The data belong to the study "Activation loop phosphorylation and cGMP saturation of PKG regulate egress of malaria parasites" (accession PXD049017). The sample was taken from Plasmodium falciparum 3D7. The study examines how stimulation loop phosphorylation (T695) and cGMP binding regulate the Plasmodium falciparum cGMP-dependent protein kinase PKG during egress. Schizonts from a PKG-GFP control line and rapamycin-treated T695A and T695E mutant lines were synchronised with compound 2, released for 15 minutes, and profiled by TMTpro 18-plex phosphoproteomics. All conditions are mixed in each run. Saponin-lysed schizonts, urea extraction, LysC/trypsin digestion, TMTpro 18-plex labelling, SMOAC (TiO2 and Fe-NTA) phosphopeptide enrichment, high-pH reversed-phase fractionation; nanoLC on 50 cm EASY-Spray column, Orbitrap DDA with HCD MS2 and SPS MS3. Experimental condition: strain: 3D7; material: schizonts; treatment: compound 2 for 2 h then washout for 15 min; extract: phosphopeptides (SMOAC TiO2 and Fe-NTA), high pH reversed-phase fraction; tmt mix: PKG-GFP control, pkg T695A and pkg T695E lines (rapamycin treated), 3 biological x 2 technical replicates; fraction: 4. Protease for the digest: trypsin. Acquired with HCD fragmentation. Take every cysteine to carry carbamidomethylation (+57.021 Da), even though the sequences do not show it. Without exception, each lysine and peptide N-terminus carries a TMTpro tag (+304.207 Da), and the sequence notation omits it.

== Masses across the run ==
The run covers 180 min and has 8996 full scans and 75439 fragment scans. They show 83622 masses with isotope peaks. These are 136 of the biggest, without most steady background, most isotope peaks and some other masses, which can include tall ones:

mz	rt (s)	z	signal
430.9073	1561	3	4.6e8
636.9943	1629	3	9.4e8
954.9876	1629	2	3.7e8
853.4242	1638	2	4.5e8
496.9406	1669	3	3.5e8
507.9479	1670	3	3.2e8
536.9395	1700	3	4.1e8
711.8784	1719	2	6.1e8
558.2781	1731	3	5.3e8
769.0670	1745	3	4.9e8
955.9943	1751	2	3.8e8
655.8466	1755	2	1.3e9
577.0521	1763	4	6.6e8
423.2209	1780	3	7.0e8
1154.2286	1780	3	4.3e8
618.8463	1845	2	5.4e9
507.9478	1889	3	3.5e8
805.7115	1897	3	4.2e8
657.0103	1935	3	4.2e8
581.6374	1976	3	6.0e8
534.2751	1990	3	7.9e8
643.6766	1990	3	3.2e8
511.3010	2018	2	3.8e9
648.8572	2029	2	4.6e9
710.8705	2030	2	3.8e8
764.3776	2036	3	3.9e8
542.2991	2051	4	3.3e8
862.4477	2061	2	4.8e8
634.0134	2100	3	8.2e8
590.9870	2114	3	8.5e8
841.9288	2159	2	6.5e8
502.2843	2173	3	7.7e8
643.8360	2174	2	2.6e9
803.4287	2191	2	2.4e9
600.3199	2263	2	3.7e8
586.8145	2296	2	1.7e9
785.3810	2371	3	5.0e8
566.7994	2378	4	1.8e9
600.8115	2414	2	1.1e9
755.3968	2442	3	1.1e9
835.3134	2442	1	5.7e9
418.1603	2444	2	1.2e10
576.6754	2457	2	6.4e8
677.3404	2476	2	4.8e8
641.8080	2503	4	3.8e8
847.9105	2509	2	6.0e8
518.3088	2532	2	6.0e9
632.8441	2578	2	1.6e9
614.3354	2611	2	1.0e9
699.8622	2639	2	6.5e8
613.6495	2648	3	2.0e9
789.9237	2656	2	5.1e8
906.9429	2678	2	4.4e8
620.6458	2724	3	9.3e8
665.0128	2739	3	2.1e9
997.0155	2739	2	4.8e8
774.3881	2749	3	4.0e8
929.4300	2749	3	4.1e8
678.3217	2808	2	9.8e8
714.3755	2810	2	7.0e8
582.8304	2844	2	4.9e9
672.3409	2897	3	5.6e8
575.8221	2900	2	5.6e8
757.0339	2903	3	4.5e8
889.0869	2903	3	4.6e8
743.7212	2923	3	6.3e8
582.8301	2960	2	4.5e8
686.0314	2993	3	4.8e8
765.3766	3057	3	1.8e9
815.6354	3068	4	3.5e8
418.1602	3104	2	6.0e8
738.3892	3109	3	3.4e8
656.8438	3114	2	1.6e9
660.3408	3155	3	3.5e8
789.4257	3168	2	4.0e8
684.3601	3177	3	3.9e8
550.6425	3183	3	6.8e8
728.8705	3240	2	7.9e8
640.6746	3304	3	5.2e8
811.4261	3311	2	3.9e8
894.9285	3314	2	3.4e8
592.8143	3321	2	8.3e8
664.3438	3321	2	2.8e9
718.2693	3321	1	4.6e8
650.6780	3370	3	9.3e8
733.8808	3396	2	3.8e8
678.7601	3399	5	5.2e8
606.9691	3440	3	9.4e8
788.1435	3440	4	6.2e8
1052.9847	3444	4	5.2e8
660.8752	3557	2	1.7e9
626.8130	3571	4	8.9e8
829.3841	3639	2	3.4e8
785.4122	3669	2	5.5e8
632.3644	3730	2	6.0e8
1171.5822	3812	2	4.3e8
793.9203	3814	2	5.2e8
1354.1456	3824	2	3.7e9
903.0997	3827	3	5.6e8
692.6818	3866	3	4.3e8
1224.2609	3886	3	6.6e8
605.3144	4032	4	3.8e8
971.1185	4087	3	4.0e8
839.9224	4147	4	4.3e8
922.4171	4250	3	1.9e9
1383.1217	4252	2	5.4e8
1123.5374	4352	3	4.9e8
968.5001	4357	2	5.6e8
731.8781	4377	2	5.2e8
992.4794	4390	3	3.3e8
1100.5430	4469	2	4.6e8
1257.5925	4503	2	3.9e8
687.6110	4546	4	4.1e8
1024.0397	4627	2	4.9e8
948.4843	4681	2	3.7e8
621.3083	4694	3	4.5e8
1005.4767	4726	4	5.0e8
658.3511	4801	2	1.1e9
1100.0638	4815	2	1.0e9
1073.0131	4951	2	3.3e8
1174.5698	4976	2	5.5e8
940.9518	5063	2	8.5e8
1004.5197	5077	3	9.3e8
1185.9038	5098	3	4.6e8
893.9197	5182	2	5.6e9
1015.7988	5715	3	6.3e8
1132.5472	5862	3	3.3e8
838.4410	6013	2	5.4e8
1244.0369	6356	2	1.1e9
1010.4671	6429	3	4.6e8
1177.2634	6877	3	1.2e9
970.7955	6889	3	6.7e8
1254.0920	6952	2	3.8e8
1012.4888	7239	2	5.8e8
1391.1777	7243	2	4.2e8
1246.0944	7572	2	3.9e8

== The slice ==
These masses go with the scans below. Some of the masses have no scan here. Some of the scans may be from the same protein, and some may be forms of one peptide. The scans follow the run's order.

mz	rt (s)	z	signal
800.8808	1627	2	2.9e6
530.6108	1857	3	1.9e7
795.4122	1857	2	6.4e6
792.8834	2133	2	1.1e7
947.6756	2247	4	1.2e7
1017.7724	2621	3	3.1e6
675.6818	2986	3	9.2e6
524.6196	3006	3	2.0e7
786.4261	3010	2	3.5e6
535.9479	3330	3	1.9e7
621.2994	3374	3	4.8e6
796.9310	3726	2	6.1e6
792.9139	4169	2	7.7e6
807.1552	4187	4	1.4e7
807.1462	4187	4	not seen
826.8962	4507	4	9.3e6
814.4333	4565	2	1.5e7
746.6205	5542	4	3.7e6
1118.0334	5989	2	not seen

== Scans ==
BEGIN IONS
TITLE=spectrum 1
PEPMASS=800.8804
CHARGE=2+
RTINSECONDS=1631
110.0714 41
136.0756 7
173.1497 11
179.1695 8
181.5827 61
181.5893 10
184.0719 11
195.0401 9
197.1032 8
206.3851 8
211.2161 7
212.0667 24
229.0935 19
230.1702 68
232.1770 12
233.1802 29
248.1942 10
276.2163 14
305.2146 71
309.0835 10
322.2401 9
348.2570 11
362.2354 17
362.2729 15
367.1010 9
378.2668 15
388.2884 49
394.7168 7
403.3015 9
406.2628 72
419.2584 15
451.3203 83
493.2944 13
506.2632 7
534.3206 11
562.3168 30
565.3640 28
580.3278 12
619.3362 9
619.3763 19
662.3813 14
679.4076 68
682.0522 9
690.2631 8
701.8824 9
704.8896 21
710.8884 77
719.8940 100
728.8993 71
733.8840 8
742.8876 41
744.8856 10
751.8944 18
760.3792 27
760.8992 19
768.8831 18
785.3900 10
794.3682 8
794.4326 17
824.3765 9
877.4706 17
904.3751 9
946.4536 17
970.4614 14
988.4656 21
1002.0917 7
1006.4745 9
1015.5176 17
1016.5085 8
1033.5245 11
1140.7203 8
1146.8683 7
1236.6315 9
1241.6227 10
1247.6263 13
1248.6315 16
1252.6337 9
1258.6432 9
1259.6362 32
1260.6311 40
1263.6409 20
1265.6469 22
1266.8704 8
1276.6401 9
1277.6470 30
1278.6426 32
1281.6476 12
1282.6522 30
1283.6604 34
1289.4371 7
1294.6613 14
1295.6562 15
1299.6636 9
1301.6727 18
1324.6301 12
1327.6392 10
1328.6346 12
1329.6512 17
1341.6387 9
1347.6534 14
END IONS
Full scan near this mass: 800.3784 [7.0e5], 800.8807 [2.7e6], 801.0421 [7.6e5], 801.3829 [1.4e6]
Best candidate: TSS[Phospho]M[Oxidation]DNNK, firm
Fragment ions: y1 (451.3203), y2 (565.3640), y3 (679.4076), y4 (794.4326), b1 (406.2628), b2 (493.2944), y3-NH3 (662.3813), y5-CH4SO (877.4706), b3-H3PO4 (562.3168), b5-H3PO4 (824.3765), a1 (378.2668), p-H3PO4 2+ (751.8944), p-CH4SO 2+ (768.8831), tag ion (305.2146)

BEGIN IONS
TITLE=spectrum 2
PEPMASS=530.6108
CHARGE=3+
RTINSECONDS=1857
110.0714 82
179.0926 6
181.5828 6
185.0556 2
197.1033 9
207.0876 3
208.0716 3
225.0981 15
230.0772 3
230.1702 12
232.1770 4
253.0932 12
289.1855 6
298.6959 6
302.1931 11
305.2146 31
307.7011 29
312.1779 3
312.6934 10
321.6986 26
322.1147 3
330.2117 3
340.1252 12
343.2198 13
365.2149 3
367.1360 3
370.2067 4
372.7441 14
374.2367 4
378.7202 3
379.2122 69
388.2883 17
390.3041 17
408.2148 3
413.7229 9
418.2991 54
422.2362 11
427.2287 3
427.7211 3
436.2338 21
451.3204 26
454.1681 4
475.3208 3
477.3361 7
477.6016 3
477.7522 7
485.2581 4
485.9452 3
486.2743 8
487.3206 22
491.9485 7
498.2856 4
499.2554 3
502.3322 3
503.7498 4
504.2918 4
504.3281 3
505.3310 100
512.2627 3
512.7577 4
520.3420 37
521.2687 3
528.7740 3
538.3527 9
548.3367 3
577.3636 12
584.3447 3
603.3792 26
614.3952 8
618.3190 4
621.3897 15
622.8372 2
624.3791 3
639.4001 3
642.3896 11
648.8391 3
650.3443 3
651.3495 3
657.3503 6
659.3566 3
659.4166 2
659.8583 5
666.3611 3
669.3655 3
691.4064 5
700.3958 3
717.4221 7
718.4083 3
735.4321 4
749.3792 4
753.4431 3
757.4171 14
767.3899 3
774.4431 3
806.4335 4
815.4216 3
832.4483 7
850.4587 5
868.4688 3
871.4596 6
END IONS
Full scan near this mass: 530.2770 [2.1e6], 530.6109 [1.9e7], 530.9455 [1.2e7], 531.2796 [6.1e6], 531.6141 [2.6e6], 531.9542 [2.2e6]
Best candidate: ISHDNTS[Phospho]K, good; or ISHDNT[Phospho]SK, speculative
Fragment ions for the leading candidate: y1 (451.3204), y2 (618.3190), b1 (418.2991), b2 (505.3310), b3 (642.3896), b3 2+ (321.6986), b4 (757.4171), b4 2+ (379.2122), b5 (871.4596), b5 2+ (436.2338), y2-H3PO4 (520.3420), y3-H3PO4 (621.3897), y4-H3PO4 (735.4321), y5-H3PO4 (850.4587), b2-H2O (487.3206), b3-H2O (624.3791), b3-H2O 2+ (312.6934), b4-H2O 2+ (370.2067), b5-H2O 2+ (427.2287), b5-NH3 2+ (427.7211), b6-H2O 2+ (477.7522), b7-H3PO4 2+ (521.2687), a1 (390.3041), a2 (477.3361), a3 (614.3952), internal SH-CO (197.1033), internal SH-H2O (207.0876), internal SH (225.0981), internal DN (230.0772), internal HD (253.0932), internal SHD-H2O (322.1147), internal SHD (340.1252), internal HDN (367.1360), internal SHDN (454.1681), Imm-H (110.0714), tag ion (305.2146)

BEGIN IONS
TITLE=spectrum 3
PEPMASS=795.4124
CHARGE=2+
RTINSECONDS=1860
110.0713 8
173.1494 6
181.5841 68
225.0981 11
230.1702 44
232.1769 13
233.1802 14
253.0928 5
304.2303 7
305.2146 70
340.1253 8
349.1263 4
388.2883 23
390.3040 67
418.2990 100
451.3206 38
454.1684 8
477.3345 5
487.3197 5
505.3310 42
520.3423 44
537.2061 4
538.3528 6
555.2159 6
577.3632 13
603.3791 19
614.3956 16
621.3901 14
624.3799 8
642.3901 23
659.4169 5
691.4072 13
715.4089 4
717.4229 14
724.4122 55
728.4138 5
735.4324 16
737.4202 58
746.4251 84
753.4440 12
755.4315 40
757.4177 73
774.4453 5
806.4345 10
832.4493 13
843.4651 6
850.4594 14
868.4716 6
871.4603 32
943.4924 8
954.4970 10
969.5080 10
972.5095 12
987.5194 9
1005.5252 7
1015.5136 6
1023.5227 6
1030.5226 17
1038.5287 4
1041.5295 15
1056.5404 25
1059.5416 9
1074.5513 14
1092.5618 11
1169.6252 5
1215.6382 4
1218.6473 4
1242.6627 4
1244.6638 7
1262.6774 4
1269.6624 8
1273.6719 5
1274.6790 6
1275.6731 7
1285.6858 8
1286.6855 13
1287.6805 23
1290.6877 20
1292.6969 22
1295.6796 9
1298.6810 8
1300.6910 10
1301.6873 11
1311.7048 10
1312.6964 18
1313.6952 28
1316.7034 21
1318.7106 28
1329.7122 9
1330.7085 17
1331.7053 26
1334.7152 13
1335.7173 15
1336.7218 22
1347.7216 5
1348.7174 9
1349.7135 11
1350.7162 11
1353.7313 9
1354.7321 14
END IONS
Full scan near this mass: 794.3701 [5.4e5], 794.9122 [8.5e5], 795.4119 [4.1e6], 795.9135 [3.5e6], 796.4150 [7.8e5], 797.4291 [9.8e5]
The same neutral mass as scan 2, at another charge and at about the same time. Shared peaks include scan 2's b1, b2, b3, b4, b5 and y1.
Best candidate: ISHDNTS[Phospho]K, good
Fragment ions: y1 (451.3206), b1 (418.2990), b2 (505.3310), b3 (642.3901), b4 (757.4177), b5 (871.4603), b6 (972.5095), y2-H3PO4 (520.3423), y3-H3PO4 (621.3901), y4-H3PO4 (735.4324), y5-H3PO4 (850.4594), y6-H3PO4 (987.5194), y7-H3PO4 (1074.5513), b2-H2O (487.3197), b3-H2O (624.3799), b6-H2O (954.4970), b7-H3PO4 (1041.5295), a1 (390.3040), a2 (477.3345), a3 (614.3956), a5 (843.4651), p-H3PO4 2+ (746.4251), internal SHD (340.1253), internal SHDN (454.1684), Imm-H (110.0713), tag ion (305.2146)

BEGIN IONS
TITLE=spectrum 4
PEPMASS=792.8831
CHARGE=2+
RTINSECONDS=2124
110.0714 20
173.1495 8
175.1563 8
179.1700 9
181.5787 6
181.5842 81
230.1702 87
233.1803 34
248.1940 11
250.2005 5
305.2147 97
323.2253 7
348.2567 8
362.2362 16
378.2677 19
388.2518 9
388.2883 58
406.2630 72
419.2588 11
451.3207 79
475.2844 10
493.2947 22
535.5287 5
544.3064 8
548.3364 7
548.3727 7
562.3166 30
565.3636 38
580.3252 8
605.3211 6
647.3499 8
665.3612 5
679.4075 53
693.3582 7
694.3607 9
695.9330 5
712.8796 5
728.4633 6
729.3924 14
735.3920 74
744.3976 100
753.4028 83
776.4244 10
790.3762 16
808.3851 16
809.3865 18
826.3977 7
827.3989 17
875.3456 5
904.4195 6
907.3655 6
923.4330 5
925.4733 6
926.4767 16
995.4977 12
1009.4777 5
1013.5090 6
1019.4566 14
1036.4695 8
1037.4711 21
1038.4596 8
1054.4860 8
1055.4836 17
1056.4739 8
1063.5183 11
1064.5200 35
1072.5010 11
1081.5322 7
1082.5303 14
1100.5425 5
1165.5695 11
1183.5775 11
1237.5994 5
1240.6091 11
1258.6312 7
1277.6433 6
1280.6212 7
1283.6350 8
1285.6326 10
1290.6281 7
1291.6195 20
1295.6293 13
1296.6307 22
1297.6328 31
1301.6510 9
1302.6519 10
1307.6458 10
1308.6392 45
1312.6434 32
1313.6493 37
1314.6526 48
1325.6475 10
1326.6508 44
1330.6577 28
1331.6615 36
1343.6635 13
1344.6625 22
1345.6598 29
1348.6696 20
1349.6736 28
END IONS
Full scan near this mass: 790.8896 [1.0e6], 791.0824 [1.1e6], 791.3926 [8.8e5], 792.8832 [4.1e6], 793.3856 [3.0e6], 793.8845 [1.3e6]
Against scan 1, this peptide measures about 15.99 Da lighter. The peaks in common include scan 1's b1, b2, y1, y2 and y3.
Best candidate: TSS[Phospho]MDNNK, good
Fragment ions: y1 (451.3207), y2 (565.3636), y3 (679.4075), y5 (925.4733), b1 (406.2630), b2 (493.2947), y2-NH3 (548.3364), y4-H2O (776.4244), y7-H3PO4 (1081.5322), b2-H2O (475.2844), b3-H3PO4 (562.3166), b4-H3PO4 (693.3582), b5-H3PO4 (808.3851), b7-H3PO4 (1036.4695), a1 (378.2677), tag ion (305.2147)

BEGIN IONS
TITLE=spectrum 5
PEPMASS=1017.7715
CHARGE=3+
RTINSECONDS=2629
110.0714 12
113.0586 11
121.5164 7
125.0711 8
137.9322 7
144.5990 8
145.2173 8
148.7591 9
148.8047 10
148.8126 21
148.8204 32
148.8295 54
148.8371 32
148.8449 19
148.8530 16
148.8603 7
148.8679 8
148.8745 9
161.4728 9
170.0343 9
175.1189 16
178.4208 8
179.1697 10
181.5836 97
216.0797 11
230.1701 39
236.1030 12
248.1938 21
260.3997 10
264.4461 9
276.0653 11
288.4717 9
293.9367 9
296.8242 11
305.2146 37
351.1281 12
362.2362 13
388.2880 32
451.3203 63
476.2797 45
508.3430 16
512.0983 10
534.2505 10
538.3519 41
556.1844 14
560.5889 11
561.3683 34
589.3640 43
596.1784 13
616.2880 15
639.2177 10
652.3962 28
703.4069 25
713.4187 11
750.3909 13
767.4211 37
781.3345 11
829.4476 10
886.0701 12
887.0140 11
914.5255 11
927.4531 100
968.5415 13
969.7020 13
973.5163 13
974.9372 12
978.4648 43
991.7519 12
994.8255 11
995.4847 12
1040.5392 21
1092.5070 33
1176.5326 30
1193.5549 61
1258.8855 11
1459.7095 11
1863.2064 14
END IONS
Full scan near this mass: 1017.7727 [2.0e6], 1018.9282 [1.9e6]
Best candidate: GNINCDNM[Oxidation]TCES[Phospho]NTICDNSK, tentative; or GNINCDNM[Oxidation]T[Phospho]CESNTICDNSK, speculative; or GNINCDNM[Oxidation]TCESNT[Phospho]ICDNSK, speculative
Fragment ions for the leading candidate: y1 (451.3203), y2 (538.3519), y3 (652.3962), y4 (767.4211), y5 (927.4531), y6 (1040.5392), b1 (362.2362), b2 (476.2797), b3 (589.3640), b4 (703.4069), b6 (978.4648), b7 (1092.5070), y4-NH3 (750.3909), a3 (561.3683), tag ion (305.2146)

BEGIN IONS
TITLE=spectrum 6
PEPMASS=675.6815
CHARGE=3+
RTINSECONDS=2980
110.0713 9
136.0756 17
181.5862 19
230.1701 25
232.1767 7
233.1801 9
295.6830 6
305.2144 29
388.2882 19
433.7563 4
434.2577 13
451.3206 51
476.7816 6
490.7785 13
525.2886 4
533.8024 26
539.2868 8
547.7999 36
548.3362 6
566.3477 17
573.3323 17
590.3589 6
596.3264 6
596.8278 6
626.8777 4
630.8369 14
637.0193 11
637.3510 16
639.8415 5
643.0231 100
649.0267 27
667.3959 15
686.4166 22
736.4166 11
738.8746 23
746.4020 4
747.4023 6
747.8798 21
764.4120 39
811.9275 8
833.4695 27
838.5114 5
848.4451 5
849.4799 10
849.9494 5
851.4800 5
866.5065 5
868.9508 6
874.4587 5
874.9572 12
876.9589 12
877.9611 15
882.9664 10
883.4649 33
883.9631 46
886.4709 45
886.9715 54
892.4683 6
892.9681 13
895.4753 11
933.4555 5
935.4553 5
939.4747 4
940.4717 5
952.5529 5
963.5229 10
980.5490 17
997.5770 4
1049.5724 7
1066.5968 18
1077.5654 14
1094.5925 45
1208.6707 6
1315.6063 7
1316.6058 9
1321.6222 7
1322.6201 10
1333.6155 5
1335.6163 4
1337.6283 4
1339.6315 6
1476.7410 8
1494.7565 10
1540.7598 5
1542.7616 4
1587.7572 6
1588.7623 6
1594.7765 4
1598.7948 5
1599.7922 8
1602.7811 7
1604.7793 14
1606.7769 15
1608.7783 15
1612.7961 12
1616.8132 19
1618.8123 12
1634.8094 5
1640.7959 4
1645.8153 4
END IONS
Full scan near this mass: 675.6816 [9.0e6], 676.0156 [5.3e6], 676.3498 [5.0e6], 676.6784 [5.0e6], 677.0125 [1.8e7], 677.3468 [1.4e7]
Best candidate: ERLYNNPS[Phospho]TDK, firm
Fragment ions: y1 (451.3206), y2 (566.3477), y3 (667.3959), b1 (434.2577), b2 (590.3589), b2 2+ (295.6830), b4 (866.5065), b4 2+ (433.7563), b5 (980.5490), b5 2+ (490.7785), b6 (1094.5925), b6 2+ (547.7999), b7 2+ (596.3264), y2-H2O (548.3362), y4-H3PO4 (736.4166), y5-H3PO4 (833.4695), y10-H3PO4 2+ (747.4023), b2-NH3 (573.3323), b3-NH3 (686.4166), b4-NH3 (849.4799), b5-NH3 (963.5229), b6-NH3 (1077.5654), b6-NH3 2+ (539.2868), b8-H3PO4 2+ (630.8369), b10-H3PO4 (1476.7410), b10-H3PO4 2+ (738.8746), a4 (838.5114), a5 (952.5529), a6 (1066.5968), p-H3PO4 3+ (643.0231), Imm-Y (136.0756), tag ion (305.2144), b7 2+ iso1 (596.8278)

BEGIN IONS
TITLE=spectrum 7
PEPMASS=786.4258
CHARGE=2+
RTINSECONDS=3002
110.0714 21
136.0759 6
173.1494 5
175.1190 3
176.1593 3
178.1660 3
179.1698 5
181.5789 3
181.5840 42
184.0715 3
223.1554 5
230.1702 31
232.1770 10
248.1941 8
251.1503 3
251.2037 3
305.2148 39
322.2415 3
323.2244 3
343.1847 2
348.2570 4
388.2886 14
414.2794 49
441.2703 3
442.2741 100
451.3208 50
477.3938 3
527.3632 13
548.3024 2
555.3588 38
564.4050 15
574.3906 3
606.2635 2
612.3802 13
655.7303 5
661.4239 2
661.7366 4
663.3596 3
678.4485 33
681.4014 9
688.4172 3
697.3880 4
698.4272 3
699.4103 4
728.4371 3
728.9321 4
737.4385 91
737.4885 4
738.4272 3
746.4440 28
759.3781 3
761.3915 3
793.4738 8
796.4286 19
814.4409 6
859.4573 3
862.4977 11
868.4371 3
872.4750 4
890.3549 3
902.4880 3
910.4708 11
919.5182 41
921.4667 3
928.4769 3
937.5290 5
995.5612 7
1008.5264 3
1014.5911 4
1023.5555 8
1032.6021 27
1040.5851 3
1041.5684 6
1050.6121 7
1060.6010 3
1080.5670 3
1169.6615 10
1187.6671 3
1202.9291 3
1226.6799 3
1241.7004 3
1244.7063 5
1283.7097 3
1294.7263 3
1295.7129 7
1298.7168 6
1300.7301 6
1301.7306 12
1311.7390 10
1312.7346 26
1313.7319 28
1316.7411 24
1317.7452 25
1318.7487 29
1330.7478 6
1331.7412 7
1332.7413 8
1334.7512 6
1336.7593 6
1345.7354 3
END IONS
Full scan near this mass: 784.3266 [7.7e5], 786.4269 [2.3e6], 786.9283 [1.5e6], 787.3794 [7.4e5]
Best candidate: HIGS[Phospho]DNLK, firm
Fragment ions: y1 (451.3208), y2 (564.4050), y3 (678.4485), y4 (793.4738), b1 (442.2741), b2 (555.3588), b3 (612.3802), y3-NH3 (661.4239), y5-H3PO4 (862.4977), y6-H3PO4 (919.5182), y7-H3PO4 (1032.6021), b4-H3PO4 (681.4014), b5-H3PO4 (796.4286), b6-H3PO4 (910.4708), b7-H3PO4 (1023.5555), a1 (414.2794), a2 (527.3632), p-H3PO4 2+ (737.4385), Imm-H (110.0714), tag ion (305.2148)

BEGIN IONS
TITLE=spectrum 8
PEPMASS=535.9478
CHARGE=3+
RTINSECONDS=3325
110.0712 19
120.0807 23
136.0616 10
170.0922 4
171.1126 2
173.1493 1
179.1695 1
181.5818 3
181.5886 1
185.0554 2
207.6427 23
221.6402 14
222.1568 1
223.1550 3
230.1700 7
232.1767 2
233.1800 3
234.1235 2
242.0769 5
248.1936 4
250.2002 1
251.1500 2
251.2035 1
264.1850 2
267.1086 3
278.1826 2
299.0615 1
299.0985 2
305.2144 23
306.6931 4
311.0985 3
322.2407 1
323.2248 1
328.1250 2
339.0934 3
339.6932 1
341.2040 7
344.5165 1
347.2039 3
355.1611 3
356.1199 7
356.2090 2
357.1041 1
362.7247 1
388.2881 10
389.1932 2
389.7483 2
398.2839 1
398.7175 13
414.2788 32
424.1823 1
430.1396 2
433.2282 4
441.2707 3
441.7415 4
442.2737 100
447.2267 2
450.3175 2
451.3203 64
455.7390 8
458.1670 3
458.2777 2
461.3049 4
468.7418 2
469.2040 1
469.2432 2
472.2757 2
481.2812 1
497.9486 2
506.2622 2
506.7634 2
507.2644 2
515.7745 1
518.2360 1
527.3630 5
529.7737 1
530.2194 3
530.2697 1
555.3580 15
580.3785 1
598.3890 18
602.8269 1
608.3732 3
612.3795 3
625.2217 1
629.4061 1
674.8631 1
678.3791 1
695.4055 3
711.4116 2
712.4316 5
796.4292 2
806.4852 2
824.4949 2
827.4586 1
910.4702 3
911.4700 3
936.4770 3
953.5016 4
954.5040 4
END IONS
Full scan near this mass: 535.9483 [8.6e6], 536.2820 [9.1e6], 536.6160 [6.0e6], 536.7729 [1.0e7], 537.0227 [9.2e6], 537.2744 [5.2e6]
Best candidate: HIGS[Phospho]DNFK, firm
Fragment ions: y1 (451.3203), y2 (598.3890), y3 (712.4316), y4 (827.4586), b1 (442.2737), b1 2+ (221.6402), b2 (555.3580), b2 2+ (278.1826), b3 (612.3795), b3 2+ (306.6931), y2-H2O (580.3785), y3-NH3 (695.4055), y6-H3PO4 (953.5016), b4-H3PO4 2+ (341.2040), b5-H3PO4 (796.4292), b5-H3PO4 2+ (398.7175), b6-H3PO4 (910.4702), b6-H3PO4 2+ (455.7390), a1 (414.2788), a2 (527.3630), p-NH3 3+ (530.2697), internal IG (171.1126), Imm-H (110.0712), Imm-F (120.0807), tag ion (305.2144), y6-H3PO4 iso1 (954.5040)

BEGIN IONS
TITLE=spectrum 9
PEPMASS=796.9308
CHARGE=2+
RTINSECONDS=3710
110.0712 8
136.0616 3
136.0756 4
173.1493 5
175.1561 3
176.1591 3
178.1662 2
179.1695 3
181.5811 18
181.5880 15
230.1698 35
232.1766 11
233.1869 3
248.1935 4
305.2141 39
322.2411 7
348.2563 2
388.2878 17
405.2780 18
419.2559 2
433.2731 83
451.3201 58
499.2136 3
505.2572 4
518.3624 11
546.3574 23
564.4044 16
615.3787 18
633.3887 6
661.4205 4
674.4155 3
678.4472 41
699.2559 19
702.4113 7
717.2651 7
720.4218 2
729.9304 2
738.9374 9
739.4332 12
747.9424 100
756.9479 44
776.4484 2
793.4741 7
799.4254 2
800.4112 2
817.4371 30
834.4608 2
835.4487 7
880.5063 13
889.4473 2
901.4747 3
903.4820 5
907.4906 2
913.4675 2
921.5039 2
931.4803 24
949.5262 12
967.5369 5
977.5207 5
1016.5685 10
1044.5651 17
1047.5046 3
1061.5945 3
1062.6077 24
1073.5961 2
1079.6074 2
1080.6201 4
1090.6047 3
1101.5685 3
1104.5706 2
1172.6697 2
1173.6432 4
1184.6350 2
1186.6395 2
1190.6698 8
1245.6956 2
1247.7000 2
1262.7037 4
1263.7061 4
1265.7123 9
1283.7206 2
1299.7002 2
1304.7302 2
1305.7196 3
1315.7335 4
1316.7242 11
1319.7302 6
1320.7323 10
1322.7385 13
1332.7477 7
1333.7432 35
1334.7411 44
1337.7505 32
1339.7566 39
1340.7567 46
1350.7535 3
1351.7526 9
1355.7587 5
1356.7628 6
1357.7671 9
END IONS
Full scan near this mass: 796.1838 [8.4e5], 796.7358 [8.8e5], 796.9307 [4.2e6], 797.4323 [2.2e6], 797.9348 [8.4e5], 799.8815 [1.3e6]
Best candidate: QIS[Phospho]SDNLK, fair; or QISS[Phospho]DNLK, speculative
Fragment ions for the leading candidate: y1 (451.3201), y2 (564.4044), y3 (678.4472), y4 (793.4741), y5 (880.5063), y6 (1047.5046), b1 (433.2731), b2 (546.3574), y3-NH3 (661.4205), y4-NH3 (776.4484), y6-H3PO4 (949.5262), y7-H3PO4 (1062.6077), b3-H3PO4 (615.3787), b4-H3PO4 (702.4113), b5-H3PO4 (817.4371), b6-H3PO4 (931.4803), b7-H3PO4 (1044.5651), a1 (405.2780), a2 (518.3624), p-H3PO4 2+ (747.9424), tag ion (305.2141)

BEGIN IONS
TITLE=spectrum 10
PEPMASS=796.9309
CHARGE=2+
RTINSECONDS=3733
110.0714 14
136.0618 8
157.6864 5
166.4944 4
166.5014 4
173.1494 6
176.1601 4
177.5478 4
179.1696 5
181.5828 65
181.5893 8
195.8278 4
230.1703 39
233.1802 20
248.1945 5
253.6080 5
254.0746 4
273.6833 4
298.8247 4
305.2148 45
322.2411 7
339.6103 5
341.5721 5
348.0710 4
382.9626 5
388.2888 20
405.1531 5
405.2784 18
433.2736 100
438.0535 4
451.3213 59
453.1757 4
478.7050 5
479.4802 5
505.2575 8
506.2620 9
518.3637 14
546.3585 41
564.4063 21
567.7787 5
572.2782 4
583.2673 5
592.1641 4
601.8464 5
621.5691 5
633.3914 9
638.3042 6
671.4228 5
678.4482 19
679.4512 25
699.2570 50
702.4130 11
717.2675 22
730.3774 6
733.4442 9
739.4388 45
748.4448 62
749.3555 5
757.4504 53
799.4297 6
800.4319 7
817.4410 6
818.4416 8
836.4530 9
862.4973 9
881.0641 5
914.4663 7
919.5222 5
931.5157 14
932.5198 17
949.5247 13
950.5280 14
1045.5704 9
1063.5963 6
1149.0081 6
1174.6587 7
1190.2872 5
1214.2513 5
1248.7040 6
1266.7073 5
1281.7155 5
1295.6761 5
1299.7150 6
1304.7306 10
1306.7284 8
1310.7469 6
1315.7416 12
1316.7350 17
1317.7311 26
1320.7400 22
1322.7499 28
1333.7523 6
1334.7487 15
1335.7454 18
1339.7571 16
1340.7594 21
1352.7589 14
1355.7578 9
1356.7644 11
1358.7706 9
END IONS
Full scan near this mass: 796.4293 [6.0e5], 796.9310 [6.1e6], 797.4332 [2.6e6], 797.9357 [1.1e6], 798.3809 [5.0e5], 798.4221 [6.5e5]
Best candidate: QISS[Phospho]DNLK, firm
Fragment ions: y1 (451.3213), y2 (564.4063), y3 (678.4482), b1 (433.2736), b2 (546.3585), b3 (633.3914), y5-H3PO4 (862.4973), y6-H3PO4 (949.5247), b4-H3PO4 (702.4130), b5-H3PO4 (817.4410), a1 (405.2784), a2 (518.3637), tag ion (305.2148), y6-H3PO4 iso1 (950.5280)

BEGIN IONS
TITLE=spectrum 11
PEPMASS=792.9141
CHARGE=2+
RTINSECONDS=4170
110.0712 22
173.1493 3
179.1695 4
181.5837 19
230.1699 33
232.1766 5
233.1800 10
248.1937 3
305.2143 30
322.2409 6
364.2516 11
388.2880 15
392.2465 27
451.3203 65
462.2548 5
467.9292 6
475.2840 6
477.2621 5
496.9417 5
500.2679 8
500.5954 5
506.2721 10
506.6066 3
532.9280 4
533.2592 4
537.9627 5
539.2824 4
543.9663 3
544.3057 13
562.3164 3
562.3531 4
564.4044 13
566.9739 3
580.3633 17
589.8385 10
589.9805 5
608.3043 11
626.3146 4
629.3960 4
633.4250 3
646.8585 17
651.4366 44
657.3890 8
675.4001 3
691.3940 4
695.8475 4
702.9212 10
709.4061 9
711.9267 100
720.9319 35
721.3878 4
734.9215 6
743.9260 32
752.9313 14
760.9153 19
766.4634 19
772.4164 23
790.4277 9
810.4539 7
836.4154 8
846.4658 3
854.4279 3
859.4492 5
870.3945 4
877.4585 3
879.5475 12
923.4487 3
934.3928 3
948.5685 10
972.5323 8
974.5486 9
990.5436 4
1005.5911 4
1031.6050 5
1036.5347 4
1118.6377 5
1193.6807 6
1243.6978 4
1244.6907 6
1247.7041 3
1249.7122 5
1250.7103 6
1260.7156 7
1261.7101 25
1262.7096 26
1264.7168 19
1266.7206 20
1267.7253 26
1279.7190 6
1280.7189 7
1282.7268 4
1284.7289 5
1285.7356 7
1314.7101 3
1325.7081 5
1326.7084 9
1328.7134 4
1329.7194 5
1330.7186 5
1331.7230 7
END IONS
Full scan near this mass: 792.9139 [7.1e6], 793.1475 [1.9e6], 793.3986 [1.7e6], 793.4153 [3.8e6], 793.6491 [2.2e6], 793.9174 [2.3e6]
Best candidate: SM[Oxidation]S[Phospho]IDSLK, firm
Fragment ions: y1 (451.3203), y2 (564.4044), y3 (651.4366), y4 (766.4634), y5 (879.5475), b1 (392.2465), b2 (539.2824), b5 (934.3928), y3-H2O (633.4250), y6-H3PO4 (948.5685), b2-CH4SO (475.2840), b3-H3PO4 (608.3043), b4-H3PO4 (721.3878), b5-H3PO4 (836.4154), b5-CH4SO (870.3945), b6-H3PO4 (923.4487), b7-H3PO4 (1036.5347), a1 (364.2516), p-H3PO4 2+ (743.9260), p-CH4SO 2+ (760.9153), tag ion (305.2143)

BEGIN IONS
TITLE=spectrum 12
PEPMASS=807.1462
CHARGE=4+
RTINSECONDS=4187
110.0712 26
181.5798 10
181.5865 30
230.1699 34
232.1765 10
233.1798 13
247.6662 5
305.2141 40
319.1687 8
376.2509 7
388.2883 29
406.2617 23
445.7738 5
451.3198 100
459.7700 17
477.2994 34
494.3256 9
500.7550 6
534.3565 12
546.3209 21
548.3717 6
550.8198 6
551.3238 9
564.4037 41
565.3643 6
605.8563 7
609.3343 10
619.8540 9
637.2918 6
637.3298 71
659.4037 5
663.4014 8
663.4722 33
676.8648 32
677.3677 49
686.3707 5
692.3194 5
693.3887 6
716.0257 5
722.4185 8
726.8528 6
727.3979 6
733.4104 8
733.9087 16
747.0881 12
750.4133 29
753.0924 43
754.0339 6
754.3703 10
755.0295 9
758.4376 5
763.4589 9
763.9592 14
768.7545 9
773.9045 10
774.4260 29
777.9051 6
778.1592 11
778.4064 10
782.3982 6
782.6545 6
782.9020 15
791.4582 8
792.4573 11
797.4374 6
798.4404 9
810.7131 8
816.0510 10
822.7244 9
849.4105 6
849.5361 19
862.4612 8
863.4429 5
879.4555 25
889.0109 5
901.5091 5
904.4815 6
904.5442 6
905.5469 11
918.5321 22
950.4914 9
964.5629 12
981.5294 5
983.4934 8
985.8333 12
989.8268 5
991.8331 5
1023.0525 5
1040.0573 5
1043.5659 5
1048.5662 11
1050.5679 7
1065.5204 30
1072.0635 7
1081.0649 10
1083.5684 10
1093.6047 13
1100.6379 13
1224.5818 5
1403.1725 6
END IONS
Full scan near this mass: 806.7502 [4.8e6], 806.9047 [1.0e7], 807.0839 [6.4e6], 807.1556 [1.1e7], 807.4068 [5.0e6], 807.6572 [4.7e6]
Best candidate: TACIEADTS[Phospho]DNHKEDADVIK at M+1, tentative; or TACIEADT[Phospho]SDN[Deamidated]HKEDADVIK, speculative; or TACIEADT[Phospho]SDNHKEDADVIK at M+1, speculative
Fragment ions for the leading candidate: y1 (451.3198), y2 (564.4037), y3 (663.4722), y5 (849.5361), y6 (964.5629), y7 (1093.6047), y8 2+ (763.4589), y10 2+ (889.0109), b1 (406.2617), b2 (477.2994), b3 (637.3298), b4 (750.4133), b5 (879.4555), b6 (950.4914), b7 (1065.5204), a3 (609.3343), a4 (722.4185), Imm-H (110.0712), tag ion (305.2141), y8 2+ iso1 (763.9592)

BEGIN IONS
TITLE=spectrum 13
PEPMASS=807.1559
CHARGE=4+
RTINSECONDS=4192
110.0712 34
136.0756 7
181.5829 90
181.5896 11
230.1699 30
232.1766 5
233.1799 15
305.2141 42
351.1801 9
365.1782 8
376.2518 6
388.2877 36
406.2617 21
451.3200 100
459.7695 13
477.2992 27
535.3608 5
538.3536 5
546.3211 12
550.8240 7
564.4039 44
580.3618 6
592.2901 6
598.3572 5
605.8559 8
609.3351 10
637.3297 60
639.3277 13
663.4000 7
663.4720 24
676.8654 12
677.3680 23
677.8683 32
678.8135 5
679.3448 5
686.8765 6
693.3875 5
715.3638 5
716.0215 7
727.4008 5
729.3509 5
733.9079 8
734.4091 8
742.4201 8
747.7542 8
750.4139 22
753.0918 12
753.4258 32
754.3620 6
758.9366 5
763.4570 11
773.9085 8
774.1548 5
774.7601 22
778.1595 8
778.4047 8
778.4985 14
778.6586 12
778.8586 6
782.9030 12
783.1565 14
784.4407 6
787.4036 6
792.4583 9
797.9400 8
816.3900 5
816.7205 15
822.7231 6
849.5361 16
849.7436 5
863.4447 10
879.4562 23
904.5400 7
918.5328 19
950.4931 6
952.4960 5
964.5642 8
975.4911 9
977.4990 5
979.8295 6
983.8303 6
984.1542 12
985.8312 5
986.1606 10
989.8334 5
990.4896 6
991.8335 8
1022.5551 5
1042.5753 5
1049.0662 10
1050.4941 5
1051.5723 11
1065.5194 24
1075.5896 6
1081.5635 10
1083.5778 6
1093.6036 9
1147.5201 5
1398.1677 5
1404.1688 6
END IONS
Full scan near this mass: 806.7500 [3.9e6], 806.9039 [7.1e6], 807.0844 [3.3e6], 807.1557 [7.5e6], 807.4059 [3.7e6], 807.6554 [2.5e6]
Best candidate: TACIEADTS[Phospho]DNHKEDADVIK at M+1, fair; or TACIEADT[Phospho]SDNHKEDADVIK at M+1, speculative
Fragment ions for the leading candidate: y1 (451.3200), y2 (564.4039), y3 (663.4720), y4 (778.4985), y5 (849.5361), y6 (964.5642), y7 (1093.6036), y8 2+ (763.4570), b1 (406.2617), b2 (477.2992), b3 (637.3297), b4 (750.4139), b5 (879.4562), b6 (950.4931), b7 (1065.5194), y7-H2O (1075.5896), a3 (609.3351), Imm-H (110.0712), tag ion (305.2141)

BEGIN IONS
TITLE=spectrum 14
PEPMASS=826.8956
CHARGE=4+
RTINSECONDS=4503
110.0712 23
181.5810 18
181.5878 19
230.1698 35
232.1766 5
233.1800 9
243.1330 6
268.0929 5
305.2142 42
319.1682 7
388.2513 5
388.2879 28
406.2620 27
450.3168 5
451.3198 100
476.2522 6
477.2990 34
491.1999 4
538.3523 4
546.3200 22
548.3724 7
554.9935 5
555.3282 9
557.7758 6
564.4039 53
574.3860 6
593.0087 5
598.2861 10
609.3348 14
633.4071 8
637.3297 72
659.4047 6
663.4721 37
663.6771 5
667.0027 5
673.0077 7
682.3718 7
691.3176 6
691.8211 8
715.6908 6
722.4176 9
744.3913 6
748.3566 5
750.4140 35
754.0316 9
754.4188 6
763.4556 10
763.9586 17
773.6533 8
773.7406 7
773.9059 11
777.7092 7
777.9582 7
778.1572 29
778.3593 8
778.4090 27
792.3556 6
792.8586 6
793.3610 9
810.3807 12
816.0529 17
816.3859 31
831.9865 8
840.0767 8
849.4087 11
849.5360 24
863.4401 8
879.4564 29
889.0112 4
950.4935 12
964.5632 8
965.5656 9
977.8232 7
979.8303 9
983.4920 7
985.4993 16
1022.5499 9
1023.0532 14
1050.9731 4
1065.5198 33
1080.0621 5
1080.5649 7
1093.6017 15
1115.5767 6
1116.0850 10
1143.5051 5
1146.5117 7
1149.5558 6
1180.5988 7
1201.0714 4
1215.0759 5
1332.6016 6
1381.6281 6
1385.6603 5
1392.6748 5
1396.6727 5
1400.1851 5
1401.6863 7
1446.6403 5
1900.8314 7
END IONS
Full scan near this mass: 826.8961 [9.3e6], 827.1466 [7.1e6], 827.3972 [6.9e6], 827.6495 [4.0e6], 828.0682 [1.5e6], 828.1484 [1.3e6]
Best candidate: TACIEADT[Phospho]S[Phospho]DNHKEDADVIK, firm
Fragment ions: y1 (451.3198), y2 (564.4039), y3 (663.4721), y5 (849.5360), y6 (964.5632), y7 (1093.6017), y8 2+ (763.4556), y9 2+ (831.9865), y9 3+ (554.9935), y10 2+ (889.0112), y10 3+ (593.0087), b1 (406.2620), b2 (477.2990), b3 (637.3297), b4 (750.4140), b5 (879.4564), b6 (950.4935), b7 (1065.5198), a3 (609.3348), a4 (722.4176), internal IE (243.1330), Imm-H (110.0712), tag ion (305.2142), y9 3+ iso1 (555.3282), y8 2+ iso1 (763.9586), y6 iso1 (965.5656)

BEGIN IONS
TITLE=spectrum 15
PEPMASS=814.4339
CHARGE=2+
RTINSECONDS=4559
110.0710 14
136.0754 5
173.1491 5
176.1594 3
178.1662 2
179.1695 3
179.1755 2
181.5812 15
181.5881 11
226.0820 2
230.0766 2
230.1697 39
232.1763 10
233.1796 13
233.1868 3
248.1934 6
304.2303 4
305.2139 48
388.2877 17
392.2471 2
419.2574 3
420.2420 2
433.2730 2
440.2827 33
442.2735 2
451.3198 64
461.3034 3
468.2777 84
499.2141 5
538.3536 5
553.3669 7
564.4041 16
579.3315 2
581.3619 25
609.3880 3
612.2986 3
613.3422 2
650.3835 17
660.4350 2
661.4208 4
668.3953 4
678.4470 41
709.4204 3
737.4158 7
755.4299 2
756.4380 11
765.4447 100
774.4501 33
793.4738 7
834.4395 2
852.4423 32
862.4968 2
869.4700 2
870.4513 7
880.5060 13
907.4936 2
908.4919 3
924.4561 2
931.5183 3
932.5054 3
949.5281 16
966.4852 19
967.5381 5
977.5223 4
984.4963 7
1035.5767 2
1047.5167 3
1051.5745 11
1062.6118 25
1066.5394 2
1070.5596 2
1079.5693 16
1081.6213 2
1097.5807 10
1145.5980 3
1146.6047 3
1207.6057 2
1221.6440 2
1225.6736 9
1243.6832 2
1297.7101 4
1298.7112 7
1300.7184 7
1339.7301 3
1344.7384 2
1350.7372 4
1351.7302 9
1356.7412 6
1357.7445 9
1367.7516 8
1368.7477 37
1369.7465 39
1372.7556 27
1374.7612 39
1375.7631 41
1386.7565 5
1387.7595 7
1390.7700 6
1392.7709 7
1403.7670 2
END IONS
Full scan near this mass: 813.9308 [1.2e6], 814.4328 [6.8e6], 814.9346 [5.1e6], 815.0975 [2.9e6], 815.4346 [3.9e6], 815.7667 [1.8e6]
Best candidate: YIS[Phospho]SDNLK, good; or YISS[Phospho]DNLK, speculative
Fragment ions for the leading candidate: y1 (451.3198), y2 (564.4041), y3 (678.4470), y4 (793.4738), y5 (880.5060), b1 (468.2777), b2 (581.3619), y3-H2O (660.4350), y3-NH3 (661.4208), y5-H2O (862.4968), y6-H3PO4 (949.5281), y7-H3PO4 (1062.6118), b3-H3PO4 (650.3835), b4-H3PO4 (737.4158), b5-H3PO4 (852.4423), b6-H3PO4 (966.4852), b7-H3PO4 (1079.5693), a1 (440.2827), a2 (553.3669), p-H3PO4 2+ (765.4447), internal DN (230.0766), Imm-Y (136.0754), tag ion (305.2139)

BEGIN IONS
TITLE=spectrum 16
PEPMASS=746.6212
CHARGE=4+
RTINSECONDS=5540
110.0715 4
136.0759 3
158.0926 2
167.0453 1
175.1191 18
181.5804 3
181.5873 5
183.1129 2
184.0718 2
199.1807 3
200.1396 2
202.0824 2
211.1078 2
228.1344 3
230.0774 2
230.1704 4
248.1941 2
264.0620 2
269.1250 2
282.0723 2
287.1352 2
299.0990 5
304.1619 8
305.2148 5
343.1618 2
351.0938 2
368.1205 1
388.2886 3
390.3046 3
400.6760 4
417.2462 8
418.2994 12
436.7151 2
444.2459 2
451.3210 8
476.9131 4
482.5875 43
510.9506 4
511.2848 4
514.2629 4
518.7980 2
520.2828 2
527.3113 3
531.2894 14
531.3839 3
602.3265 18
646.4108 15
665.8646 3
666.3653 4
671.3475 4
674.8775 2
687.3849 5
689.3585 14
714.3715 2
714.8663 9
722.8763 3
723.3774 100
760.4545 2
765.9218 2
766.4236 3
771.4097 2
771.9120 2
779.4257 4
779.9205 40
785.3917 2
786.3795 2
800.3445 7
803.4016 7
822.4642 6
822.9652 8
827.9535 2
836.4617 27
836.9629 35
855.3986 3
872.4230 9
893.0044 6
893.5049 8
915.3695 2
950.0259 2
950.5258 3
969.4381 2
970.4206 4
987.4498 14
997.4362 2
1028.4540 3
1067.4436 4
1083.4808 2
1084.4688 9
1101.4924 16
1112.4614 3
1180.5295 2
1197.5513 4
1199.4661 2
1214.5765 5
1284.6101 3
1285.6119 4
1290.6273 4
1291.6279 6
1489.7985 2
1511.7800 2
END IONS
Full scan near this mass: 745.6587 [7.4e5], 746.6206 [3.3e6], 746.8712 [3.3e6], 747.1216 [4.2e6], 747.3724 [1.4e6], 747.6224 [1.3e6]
Best candidate: IIDNHRYNDILLNDS[Phospho]NSANLER, firm
Fragment ions: y1 (175.1191), y2 (304.1619), y3 (417.2462), y4 (531.2894), y5 (602.3265), y6 (689.3585), y7 (803.4016), y10 (1199.4661), b1 (418.2994), b2 (531.3839), b3 (646.4108), b4 (760.4545), b6 2+ (527.3113), b8 2+ (665.8646), b8 3+ (444.2459), b9 2+ (723.3774), b9 3+ (482.5875), b10 2+ (779.9205), b10 3+ (520.2828), b11 2+ (836.4617), b12 2+ (893.0044), b13 2+ (950.0259), y1-NH3 (158.0926), y2-NH3 (287.1352), y4-NH3 (514.2629), y6-H2O (671.3475), y7-H2O (785.3917), y7-NH3 (786.3795), y8-H3PO4 (872.4230), y8-H3PO4 2+ (436.7151), y9-H3PO4 (987.4498), y10-H3PO4 (1101.4924), y11-H3PO4 (1214.5765), b6-NH3 2+ (518.7980), b9-H2O 2+ (714.3715), b9-NH3 2+ (714.8663), b10-NH3 2+ (771.4097), b11-NH3 2+ (827.9535), a1 (390.3046), internal NS-H2O (184.0718), internal LN-CO (200.1396), internal NS (202.0824), internal LN (228.1344), internal DN (230.0774), internal IDN (343.1618), Imm-H (110.0715), Imm-Y (136.0759), tag ion (305.2148), b8 2+ iso1 (666.3653), b10-NH3 2+ iso1 (771.9120), b11 2+ iso1 (836.9629), b12 2+ iso1 (893.5049), b13 2+ iso1 (950.5258)

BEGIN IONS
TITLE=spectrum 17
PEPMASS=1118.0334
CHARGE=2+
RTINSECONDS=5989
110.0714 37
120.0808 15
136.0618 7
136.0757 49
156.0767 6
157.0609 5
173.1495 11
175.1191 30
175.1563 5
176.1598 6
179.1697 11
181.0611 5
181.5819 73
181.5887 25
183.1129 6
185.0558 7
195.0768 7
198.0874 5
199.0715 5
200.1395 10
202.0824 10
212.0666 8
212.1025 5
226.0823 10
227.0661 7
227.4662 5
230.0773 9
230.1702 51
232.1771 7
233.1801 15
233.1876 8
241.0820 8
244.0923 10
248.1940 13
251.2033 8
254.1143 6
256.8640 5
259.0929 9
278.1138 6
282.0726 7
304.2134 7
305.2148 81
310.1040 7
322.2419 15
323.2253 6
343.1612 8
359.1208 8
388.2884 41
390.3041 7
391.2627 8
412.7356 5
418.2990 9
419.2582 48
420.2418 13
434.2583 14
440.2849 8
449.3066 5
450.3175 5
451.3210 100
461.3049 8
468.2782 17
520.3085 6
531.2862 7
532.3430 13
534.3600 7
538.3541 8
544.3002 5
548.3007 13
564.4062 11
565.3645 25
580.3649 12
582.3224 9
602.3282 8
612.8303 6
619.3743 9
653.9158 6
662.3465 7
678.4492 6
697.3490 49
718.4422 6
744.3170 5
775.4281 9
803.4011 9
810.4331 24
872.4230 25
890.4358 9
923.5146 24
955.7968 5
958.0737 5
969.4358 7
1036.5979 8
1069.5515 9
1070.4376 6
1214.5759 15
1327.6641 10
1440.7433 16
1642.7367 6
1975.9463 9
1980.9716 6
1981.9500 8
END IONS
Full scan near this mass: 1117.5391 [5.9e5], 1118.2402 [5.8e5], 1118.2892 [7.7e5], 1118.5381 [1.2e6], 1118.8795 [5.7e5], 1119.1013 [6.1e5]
Against scan 16, this peptide measures about 748.40 Da lighter. Shared peaks include scan 16's y1, y4, y5 and y7.
Best candidate: YNDILLNDS[Phospho]NSANLER, good
Fragment ions: y1 (175.1191), y4 (531.2862), y5 (602.3282), y7 (803.4011), b1 (468.2782), b2 (582.3224), b3 (697.3490), b4 (810.4331), b5 (923.5146), b6 (1036.5979), y8-H3PO4 (872.4230), y11-H3PO4 (1214.5759), y12-H3PO4 (1327.6641), y13-H3PO4 (1440.7433), a1 (440.2849), internal NDI (343.1612), Imm-Y (136.0757), tag ion (305.2148)

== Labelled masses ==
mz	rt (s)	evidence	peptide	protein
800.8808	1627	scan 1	TSS[Phospho]M[Oxidation]DNNK	CRAL/TRIO domain-containing protein, putative (C6KTA0)
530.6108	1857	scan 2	ISHDNTS[Phospho]K (site uncertain)	CRAL/TRIO domain-containing protein, putative (C6KTA0)
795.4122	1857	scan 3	ISHDNTS[Phospho]K	CRAL/TRIO domain-containing protein, putative (C6KTA0)
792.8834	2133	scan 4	TSS[Phospho]MDNNK	CRAL/TRIO domain-containing protein, putative (C6KTA0)
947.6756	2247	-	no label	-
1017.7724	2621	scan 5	GNINCDNM[Oxidation]TCES[Phospho]NTICDNSK (site uncertain)	CRAL/TRIO domain-containing protein, putative (C6KTA0)
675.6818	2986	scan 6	ERLYNNPS[Phospho]TDK	CRAL/TRIO domain-containing protein, putative (C6KTA0)
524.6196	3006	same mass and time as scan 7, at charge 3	HIGS[Phospho]DNLK	CRAL/TRIO domain-containing protein, putative (C6KTA0)
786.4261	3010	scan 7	HIGS[Phospho]DNLK	CRAL/TRIO domain-containing protein, putative (C6KTA0)
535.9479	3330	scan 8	HIGS[Phospho]DNFK	CRAL/TRIO domain-containing protein, putative (C6KTA0)
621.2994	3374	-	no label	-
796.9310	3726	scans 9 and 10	QISS[Phospho]DNLK	CRAL/TRIO domain-containing protein, putative (C6KTA0)
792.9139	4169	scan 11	SM[Oxidation]S[Phospho]IDSLK	CRAL/TRIO domain-containing protein, putative (C6KTA0)
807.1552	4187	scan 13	TACIEADTS[Phospho]DNHKEDADVIK at M+1 (site uncertain)	CRAL/TRIO domain-containing protein, putative (C6KTA0)
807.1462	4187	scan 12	TACIEADTS[Phospho]DNHKEDADVIK at M+1 (modification uncertain)	CRAL/TRIO domain-containing protein, putative (C6KTA0)
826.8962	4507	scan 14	TACIEADT[Phospho]S[Phospho]DNHKEDADVIK	CRAL/TRIO domain-containing protein, putative (C6KTA0)
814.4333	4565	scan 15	YIS[Phospho]SDNLK (site uncertain)	CRAL/TRIO domain-containing protein, putative (C6KTA0)
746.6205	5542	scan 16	IIDNHRYNDILLNDS[Phospho]NSANLER	CRAL/TRIO domain-containing protein, putative (C6KTA0)
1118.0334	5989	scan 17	YNDILLNDS[Phospho]NSANLER	CRAL/TRIO domain-containing protein, putative (C6KTA0)

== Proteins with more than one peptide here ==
- Scans 1, 2, 3, 4, 5, 6, 7, 8, 9, 10, 11, 12, 13, 14, 15, 16 and 17: 12 peptides of CRAL/TRIO domain-containing protein, putative (PF3D7_0626400, C6KTA0). These scans cover residues 337-378, 388-411, 428-443, 675-685, 756-763, 786-793 and 980-999 of its 1159 residues.